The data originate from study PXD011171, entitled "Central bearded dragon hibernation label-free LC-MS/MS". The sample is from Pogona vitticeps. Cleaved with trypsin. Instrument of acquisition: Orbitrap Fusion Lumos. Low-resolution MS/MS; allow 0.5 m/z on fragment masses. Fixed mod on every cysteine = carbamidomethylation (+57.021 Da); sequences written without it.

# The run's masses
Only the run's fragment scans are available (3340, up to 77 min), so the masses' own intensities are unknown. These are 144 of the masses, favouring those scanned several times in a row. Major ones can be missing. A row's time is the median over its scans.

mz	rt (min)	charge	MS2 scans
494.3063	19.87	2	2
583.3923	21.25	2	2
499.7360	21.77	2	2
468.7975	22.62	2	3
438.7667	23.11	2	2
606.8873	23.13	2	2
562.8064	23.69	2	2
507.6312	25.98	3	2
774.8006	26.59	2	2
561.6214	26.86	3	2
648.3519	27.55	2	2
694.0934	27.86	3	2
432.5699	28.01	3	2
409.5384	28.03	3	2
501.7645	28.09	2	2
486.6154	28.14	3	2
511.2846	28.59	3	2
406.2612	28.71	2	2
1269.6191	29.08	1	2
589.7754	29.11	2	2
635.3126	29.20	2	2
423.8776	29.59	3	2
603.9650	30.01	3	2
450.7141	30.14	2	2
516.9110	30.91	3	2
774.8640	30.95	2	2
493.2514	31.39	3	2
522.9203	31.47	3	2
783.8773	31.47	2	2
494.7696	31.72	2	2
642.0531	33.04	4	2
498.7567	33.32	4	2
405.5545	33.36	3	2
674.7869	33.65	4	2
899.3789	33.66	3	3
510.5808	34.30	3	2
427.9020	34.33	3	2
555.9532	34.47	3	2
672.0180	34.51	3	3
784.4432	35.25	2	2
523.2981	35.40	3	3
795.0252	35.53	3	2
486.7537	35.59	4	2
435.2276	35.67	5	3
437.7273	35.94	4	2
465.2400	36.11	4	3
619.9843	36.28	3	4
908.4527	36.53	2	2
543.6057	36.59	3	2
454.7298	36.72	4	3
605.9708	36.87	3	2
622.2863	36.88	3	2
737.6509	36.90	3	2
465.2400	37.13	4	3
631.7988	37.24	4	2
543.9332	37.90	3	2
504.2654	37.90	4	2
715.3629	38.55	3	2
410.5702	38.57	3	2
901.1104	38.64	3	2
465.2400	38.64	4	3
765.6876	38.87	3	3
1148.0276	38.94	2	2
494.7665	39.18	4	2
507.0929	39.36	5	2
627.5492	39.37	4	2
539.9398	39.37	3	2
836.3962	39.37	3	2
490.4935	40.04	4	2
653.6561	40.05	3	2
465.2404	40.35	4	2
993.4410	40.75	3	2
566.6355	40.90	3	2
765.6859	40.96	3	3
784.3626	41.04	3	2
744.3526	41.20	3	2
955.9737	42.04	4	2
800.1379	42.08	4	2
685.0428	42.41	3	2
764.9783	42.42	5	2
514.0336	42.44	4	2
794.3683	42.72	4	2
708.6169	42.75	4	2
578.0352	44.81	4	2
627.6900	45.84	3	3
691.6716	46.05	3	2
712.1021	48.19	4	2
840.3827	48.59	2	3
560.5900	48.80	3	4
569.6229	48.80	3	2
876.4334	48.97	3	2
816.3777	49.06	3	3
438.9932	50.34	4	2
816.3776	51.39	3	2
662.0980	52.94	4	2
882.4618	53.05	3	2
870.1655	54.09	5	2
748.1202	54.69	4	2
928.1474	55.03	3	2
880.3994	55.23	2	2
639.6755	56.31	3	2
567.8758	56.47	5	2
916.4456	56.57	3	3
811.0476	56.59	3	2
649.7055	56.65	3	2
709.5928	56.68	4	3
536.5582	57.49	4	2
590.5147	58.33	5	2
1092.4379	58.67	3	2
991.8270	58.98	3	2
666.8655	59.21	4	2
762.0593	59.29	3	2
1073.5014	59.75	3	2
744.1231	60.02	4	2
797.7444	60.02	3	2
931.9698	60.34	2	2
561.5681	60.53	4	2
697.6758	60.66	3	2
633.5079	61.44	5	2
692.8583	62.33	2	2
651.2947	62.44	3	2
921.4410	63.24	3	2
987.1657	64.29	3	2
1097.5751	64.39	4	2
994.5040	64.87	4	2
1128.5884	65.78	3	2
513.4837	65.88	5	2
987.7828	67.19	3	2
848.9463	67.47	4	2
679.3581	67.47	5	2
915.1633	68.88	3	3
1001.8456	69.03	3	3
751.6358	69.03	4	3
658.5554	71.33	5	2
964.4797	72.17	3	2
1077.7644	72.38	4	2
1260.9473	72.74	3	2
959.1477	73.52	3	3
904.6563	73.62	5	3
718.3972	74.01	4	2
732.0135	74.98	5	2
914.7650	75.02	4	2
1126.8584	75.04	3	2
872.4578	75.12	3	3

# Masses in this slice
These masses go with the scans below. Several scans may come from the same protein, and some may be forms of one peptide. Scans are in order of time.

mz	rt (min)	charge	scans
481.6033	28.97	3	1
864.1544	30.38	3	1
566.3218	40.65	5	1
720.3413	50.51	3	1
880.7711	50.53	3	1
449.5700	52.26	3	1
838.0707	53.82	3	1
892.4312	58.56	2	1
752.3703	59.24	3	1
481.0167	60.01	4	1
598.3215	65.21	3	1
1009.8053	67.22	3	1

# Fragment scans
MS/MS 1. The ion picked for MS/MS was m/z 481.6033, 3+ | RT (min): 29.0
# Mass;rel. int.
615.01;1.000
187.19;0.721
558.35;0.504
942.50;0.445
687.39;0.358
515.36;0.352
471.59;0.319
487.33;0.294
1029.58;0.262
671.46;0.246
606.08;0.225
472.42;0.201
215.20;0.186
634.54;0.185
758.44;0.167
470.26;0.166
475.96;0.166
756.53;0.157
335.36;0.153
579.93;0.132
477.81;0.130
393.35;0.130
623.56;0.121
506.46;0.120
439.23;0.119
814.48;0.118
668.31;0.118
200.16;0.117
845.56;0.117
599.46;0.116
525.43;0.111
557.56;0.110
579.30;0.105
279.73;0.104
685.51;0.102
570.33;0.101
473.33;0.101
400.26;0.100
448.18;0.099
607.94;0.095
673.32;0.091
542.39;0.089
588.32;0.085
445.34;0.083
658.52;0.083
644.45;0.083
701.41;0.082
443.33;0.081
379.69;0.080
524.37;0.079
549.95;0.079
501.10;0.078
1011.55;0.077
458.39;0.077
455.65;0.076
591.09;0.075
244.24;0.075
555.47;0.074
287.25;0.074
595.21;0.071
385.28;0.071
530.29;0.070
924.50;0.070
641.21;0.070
Candidates, best first:
* TLAKSPSAEASRPK (99%)
Peak labels: a2 187.19, b2 215.20, y2 244.24, y5++ 279.73, y7++ 379.69, y3 400.26, b9++ 443.33, y9++ 471.59, precursor-H2O+++ 475.96, y4 487.33, y10-H2O++ 506.46, y10++ 515.36, y5 558.35, y11++ 579.30, y12++ 615.01, y13++ 671.46, b7 685.51, y6 687.39, b8 756.53, y7 758.44, y8 845.56, y9-H2O 924.50, y9 942.50, y10-H2O 1011.55, y10 1029.58

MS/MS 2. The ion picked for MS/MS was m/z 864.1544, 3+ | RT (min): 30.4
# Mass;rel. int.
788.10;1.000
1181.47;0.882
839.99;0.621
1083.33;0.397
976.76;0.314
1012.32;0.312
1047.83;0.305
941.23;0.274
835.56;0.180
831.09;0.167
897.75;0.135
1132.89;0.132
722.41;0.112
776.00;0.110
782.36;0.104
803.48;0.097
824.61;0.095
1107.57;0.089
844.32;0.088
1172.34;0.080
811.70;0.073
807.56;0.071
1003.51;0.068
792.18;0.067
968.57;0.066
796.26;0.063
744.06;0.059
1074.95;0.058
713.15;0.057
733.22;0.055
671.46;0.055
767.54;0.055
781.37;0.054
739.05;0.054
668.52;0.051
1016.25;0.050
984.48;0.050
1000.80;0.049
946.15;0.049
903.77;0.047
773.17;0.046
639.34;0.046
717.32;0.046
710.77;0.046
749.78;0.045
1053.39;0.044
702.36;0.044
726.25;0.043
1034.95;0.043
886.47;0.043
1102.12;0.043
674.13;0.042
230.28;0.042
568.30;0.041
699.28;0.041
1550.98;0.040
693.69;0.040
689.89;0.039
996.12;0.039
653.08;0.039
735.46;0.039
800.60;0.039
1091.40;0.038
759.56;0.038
Candidates, best first:
* TKPVAAAASATAPAKRPASATPGQNKK (99%)
Peak labels: b2 230.28, b6 568.30, b7 639.34, y6 671.46, y23+++ 722.41, y15++ 776.00, y25+++ 788.10, y16++ 811.70, y26-H2O+++ 824.61, b18++ 831.09, y18++ 897.75, y19++ 941.23, y20++ 976.76, y10-NH3 984.48, y21++ 1012.32, y22++ 1047.83, y23++ 1083.33, y24++ 1132.89, y25++ 1181.47, y15 1550.98

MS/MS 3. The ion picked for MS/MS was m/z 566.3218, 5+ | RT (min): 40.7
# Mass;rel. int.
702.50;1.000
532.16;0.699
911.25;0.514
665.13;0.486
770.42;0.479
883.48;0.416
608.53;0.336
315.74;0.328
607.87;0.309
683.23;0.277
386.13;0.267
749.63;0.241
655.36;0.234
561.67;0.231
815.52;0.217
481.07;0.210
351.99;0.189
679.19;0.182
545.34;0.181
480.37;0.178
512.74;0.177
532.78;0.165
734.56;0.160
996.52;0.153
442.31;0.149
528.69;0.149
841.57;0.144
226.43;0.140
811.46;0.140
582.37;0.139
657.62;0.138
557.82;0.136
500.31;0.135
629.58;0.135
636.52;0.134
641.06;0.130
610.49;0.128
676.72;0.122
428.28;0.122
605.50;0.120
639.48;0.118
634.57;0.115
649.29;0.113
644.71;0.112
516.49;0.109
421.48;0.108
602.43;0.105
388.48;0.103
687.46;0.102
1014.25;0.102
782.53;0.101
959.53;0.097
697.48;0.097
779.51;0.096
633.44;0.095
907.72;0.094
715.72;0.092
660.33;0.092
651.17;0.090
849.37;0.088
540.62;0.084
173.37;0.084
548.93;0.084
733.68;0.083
Candidates, best first:
* TAPKTSPVPKPSRPPTSVSAPDLKNVR (90%)
Peak labels: y7++ 421.48, y4 516.49, y17+++ 607.87, y5 629.58, b8 782.53, y7 841.57, y17++ 911.25

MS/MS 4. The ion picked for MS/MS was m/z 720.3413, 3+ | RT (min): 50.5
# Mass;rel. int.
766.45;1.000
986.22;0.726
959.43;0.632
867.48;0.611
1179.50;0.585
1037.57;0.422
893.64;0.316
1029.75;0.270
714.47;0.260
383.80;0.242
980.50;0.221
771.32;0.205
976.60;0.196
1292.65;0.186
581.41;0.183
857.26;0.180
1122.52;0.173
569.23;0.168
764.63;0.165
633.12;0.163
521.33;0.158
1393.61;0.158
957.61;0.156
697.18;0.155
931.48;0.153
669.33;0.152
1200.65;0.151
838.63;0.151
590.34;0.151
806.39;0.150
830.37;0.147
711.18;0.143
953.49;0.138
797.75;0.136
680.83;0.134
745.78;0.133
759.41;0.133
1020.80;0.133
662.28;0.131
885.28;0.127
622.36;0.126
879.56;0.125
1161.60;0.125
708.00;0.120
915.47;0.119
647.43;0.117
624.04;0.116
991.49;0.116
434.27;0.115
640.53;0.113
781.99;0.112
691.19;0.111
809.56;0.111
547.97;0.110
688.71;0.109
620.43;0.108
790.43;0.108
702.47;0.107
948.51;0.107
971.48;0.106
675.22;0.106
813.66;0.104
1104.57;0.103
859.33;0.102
Candidates, best first:
* TSGQGREGGEYGLTPYMEVK (99%)
Peak labels: y6++ 383.80, y7++ 434.27, b12-H2O++ 581.41, b12++ 590.34, y5 669.33, precursor-H2O+++ 714.47, b15++ 745.78, y6 766.45, b9 830.37, y7 867.48, y16++ 893.64, b18-H2O++ or y17-H2O++ 948.51, y17++ or b18++ 957.61, b10 959.43, y8 980.50, y18++ 986.22, y19++ 1029.75, y9 1037.57, b11 1122.52, b12 1179.50, y10 1200.65, b13 1292.65, b14 1393.61

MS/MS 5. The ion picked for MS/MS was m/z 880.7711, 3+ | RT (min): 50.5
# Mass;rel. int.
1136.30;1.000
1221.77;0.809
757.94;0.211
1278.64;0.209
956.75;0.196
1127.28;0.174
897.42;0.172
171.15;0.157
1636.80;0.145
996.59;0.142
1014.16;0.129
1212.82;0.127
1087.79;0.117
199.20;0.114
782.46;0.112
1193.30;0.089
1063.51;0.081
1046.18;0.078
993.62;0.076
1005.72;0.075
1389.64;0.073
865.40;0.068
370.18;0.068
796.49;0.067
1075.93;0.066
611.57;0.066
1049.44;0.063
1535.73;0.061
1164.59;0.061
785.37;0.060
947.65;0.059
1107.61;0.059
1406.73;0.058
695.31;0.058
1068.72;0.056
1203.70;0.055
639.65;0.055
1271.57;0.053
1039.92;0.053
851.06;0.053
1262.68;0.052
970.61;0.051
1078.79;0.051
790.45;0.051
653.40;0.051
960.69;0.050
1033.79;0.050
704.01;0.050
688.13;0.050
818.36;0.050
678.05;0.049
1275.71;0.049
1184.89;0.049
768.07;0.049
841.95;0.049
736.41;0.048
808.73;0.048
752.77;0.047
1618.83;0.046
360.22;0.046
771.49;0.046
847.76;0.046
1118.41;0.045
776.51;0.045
Candidates, best first:
* VVGNPFDFKTEQGPQVDESQYKK (99%)
Peak labels: a2 171.15, b2 199.20, b4 370.18, y5 653.40, y12++ 704.01, y19+++ 757.94, y6 782.46, y7 897.42, y16-H2O++ 947.65, y16++ 956.75, y8 996.59, y17++ 1014.16, y18++ 1087.79, y9-NH3 1107.61, y19-H2O++ 1127.28, y19++ 1136.30, y20++ 1193.30, y10-H2O 1203.70, y21-H2O++ 1212.82, y21++ or y10 1221.77, y11 1278.64, y12 1406.73, y13 1535.73, y14-H2O 1618.83, y14 1636.80

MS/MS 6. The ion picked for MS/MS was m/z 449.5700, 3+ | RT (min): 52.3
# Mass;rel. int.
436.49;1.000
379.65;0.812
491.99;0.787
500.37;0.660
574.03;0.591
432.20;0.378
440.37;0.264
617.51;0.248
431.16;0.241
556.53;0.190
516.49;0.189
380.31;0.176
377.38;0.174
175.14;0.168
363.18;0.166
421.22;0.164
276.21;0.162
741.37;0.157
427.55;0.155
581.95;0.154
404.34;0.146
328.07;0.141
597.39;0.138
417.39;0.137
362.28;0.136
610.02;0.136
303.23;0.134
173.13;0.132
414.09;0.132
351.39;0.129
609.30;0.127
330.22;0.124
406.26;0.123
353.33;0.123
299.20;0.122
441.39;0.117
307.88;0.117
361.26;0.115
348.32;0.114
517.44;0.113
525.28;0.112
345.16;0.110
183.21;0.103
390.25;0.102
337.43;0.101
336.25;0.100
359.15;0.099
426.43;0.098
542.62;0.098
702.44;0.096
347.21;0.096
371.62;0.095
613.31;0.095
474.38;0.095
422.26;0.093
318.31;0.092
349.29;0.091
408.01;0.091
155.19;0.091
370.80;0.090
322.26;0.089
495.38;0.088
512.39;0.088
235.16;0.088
Candidates, best first:
* EAFQIGSPWRR (99%)
Peak labels: a2 173.13, y1 175.14, y5++ 351.39, y6++ 379.65, y7++ 436.49, y8++ 500.37, y9++ 574.03, y10++ 609.30

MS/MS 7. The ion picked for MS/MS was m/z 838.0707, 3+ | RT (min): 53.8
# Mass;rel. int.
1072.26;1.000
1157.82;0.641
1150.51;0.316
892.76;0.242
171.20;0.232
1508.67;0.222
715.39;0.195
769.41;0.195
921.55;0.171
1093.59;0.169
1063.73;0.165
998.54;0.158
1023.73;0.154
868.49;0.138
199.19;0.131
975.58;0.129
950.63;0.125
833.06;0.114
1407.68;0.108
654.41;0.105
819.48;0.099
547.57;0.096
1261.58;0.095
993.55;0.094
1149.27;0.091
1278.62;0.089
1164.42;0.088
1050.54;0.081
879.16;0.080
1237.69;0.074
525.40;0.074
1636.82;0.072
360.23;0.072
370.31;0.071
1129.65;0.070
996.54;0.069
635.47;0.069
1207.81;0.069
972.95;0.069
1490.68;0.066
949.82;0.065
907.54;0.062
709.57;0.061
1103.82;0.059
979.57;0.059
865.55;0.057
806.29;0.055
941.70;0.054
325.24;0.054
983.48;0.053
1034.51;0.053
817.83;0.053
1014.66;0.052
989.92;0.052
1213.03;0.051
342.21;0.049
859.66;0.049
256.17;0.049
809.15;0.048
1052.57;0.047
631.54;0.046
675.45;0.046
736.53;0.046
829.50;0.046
Relative to scan 5, this peptide measures about 128.10 Da lighter. Shared peaks include that scan's b2 and b4. Moved by the same mass: scan 5's y5 to 525.40 (y4 here), y6 to 654.41 (y5 here), y7 to 769.41 (y6 here), y8 to 868.49 (y7 here), y11 to 1150.51 (y10 here).
Candidates, best first:
* VVGNPFDFKTEQGPQVDESQYK (99%)
Peak labels: a2 171.20, b2 199.19, b3 256.17, b4 370.31, y4 525.40, y9++ 547.57, y5 654.41, y18+++ 715.39, y6 769.41, y7 868.49, y15++ 892.76, y8-NH3 979.57, y8 996.54, y17-H2O++ 1014.66, y17++ 1023.73, y18++ 1072.26, y9 1093.59, y10 1150.51, y20++ 1157.82, y11-NH3 1261.58, y11 1278.62, y12 1407.68, y13-H2O 1490.68, y13 1508.67, y14 1636.82

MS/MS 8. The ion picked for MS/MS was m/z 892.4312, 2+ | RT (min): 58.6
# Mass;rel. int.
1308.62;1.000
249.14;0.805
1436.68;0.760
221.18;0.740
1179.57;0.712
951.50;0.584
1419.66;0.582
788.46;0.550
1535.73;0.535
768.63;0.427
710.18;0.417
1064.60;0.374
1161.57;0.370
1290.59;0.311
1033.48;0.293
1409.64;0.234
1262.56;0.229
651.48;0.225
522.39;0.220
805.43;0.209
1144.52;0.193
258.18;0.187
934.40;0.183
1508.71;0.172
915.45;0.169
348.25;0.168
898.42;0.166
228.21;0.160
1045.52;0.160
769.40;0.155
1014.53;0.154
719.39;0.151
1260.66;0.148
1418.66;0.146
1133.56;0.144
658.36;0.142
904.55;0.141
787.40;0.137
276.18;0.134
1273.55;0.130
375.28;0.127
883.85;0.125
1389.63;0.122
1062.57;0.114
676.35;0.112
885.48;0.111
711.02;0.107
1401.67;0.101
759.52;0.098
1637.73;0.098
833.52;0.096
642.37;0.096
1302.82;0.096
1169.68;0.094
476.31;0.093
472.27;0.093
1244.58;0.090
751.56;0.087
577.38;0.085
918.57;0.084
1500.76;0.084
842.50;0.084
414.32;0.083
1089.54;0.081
Candidates, best first:
* TFVQEDIYHEFVEK (99%)
Peak labels: a2 221.18, b2 249.14, y2-H2O 258.18, y2 276.18, b3 348.25, y3 375.28, b4 476.31, y4 522.39, a5 577.38, y5 651.48, y12-H2O++ 759.52, y12++ 768.63, y6 788.46, a7 805.43, y7-NH3 934.40, y7 951.50, y8 1064.60, b9 1133.56, y9 1179.57, b10-H2O 1244.58, b10 1262.56, y10 1308.62, b11 1409.64, y11-H2O 1418.66, y11-NH3 1419.66, y11 1436.68, b12 1508.71, y12 1535.73, b13 1637.73

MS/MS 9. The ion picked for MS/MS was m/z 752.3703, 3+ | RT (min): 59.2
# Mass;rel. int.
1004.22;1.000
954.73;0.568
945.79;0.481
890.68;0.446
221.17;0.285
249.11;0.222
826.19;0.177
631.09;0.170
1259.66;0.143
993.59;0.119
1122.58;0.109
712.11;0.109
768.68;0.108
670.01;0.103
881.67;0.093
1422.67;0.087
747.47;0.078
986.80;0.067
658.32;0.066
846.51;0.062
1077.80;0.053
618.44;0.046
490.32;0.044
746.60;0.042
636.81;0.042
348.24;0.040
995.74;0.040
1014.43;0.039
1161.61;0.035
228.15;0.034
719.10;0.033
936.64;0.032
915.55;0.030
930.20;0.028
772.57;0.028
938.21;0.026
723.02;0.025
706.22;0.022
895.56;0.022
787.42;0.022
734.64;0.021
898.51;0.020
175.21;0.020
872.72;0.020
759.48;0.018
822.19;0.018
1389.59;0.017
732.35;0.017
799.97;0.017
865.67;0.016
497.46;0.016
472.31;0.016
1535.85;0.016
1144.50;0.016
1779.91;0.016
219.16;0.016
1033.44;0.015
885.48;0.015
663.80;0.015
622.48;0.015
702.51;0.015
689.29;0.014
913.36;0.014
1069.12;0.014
Compared with scan 8, this peptide measures about 471.24 Da heavier. Recurring here: scan 8's b2 and b3. Moved by the same mass: that scan's y2 to 747.47 (y6 here), y3 to 846.51 (y7 here), y4 to 993.59 (y8 here), y5 to 1122.58 (y9 here), y6 to 1259.66 (y10 here).
Candidates, best first:
* TFVQEDIYHEFVEKSVER (99%)
Peak labels: a2 221.17, b2 249.11, b3 348.24, y4 490.32, y5 618.44, y15+++ 636.81, y16+++ 670.01, y11++ 712.11, y6 747.47, y12++ 768.68, y13++ 826.19, y7 846.51, y14-H2O++ 881.67, y14++ 890.68, y15-H2O++ or y15-NH3++ 945.79, y15++ 954.73, y8 993.59, y16++ 1004.22, y17++ 1077.80, y9 1122.58, y10 1259.66, y11 1422.67, y12 1535.85, y14 1779.91

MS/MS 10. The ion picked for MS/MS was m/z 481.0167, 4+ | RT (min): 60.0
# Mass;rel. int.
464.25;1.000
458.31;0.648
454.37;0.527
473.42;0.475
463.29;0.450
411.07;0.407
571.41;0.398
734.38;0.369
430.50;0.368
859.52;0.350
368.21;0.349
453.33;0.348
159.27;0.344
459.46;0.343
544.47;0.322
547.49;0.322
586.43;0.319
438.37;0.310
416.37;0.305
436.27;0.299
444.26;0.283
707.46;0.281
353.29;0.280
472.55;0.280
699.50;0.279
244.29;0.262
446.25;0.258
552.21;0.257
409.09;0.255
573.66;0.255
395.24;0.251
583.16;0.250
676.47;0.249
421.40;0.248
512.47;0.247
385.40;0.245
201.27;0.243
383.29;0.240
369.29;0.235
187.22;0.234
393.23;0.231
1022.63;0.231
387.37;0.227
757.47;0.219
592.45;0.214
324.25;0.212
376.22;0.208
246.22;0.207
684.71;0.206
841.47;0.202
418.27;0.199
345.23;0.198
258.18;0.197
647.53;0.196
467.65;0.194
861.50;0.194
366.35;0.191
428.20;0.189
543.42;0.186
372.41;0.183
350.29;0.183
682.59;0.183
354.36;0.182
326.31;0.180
Candidates, best first:
* KTDILADAAYCILTKPK (99%)
Peak labels: y2 244.29, b3 345.23, y6++ 350.29, y3 372.41, y7++ 430.50, b4 458.31, y4 473.42, a5 543.42, y9++ 547.49, b5 571.41, y10++ 583.16, y5 586.43, y6 699.50, b7 757.47, y7 859.52, y8 1022.63

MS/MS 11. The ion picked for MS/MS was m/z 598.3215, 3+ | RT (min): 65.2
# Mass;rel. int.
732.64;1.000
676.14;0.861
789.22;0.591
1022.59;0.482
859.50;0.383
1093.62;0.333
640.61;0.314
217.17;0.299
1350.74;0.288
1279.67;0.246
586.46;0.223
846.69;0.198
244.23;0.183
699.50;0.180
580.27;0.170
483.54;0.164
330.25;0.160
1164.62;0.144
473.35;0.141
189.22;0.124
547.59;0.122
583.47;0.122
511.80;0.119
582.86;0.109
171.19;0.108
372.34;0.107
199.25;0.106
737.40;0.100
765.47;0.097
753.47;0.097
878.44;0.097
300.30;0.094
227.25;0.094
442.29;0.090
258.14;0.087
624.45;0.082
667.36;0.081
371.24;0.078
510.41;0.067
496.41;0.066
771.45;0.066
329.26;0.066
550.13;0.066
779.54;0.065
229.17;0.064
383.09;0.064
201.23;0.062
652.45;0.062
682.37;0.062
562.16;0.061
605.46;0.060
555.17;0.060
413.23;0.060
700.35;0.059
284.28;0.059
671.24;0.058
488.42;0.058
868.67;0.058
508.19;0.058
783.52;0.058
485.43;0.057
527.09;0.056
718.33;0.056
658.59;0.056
Compared with scan 10, the neutral mass is about 128.10 Da lighter. Recurring here: that scan's y2, y3, y4, y5, y6, y7, y8 and y10++. Moved by the same mass: scan 10's b3 to 217.17 (b2 here), b4 to 330.25 (b3 here).
Candidates, best first:
* TDILADAAYCILTKPK (99%)
Peak labels: b2 217.17, y2-NH3 227.25, y2 244.23, b3 330.25, y3 372.34, y4 473.35, b5-H2O 496.41, y8++ 511.80, y9++ or b10++ 547.59, y10++ 582.86, y5 586.46, y11++ 640.61, y12++ 676.14, b7-H2O 682.37, y6 699.50, y13++ 732.64, b8-H2O 753.47, b8 771.45, y14++ 789.22, y15++ 846.69, y7 859.50, y8 1022.59, y9 1093.62, y10 1164.62, y11 1279.67, y12 1350.74

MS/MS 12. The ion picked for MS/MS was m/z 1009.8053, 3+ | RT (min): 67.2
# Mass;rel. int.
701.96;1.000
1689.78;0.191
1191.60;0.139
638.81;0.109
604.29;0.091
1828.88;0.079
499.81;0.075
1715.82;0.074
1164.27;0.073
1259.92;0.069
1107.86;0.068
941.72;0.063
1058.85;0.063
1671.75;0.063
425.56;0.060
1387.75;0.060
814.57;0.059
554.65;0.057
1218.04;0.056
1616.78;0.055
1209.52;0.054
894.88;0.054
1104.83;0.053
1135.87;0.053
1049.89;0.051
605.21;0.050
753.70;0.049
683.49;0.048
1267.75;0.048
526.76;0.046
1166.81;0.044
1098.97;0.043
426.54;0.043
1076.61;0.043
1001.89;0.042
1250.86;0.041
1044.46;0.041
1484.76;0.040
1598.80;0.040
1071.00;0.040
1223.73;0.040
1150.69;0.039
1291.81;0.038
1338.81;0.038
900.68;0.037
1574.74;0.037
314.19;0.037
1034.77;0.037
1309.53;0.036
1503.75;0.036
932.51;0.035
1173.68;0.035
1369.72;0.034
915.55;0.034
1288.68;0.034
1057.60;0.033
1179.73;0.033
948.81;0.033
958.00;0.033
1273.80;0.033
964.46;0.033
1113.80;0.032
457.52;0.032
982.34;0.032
Candidates, best first:
* EAKGLPVMDYYCFDPSKIVLPPDDEE (90%)
Peak labels: y5 604.29, y6-H2O 683.49, y7 814.57, b9 941.72, b17++ 1001.89, b10 1104.83, b19++ 1107.86, b20++ 1164.27, y11-H2O 1223.73, b11-NH3 1250.86, b11 1267.75, y12 1338.81, b13 1574.74, b14 1689.78

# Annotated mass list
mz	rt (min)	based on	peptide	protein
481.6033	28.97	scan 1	TLAKSPSAEASRPK	Microtubule-associated protein (A0ABM5GME4)
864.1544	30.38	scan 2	TKPVAAAASATAPAKRPASATPGQNKK	Microtubule-associated protein (A0ABM5GME4)
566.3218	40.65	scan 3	TAPKTSPVPKPSRPPTSVSAPDLKNVR	Microtubule-associated protein (A0ABM5GME4)
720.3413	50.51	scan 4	TSGQGREGGEYGLTPYMEVK	ALDH2
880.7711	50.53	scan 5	VVGNPFDFKTEQGPQVDESQYKK	ALDH2
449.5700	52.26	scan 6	EAFQIGSPWRR	ALDH2
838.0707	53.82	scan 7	VVGNPFDFKTEQGPQVDESQYK	ALDH2
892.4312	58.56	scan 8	TFVQEDIYHEFVEK	ALDH2
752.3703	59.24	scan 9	TFVQEDIYHEFVEKSVER	ALDH2
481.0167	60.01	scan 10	KTDILADAAYCILTKPK	HSDL2
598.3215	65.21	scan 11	TDILADAAYCILTKPK	HSDL2
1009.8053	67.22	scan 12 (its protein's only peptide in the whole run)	EAKGLPVMDYYCFDPSKIVLPPDDEE	NDUFB11 (rests on one peptide)

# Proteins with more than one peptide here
- Scans 1, 2 and 3: 3 peptides of Microtubule-associated protein (LOC110082539, A0ABM5GME4). These scans cover residues 2074-2100, 2209-2222 and 2273-2299 of its 2535 residues.
- Scans 4, 5, 6, 7, 8 and 9: 6 peptides of Aldehyde dehydrogenase, mitochondrial (ALDH2, A0ABM5F359). These scans cover residues 89-99, 329-346, 351-373 and 491-510 of its 521 residues.
- Scans 10 and 11: 2 peptides of Hydroxysteroid dehydrogenase-like protein 2 (HSDL2, A0ABM5FRS7). These scans cover residues 220-236 of its 442 residues.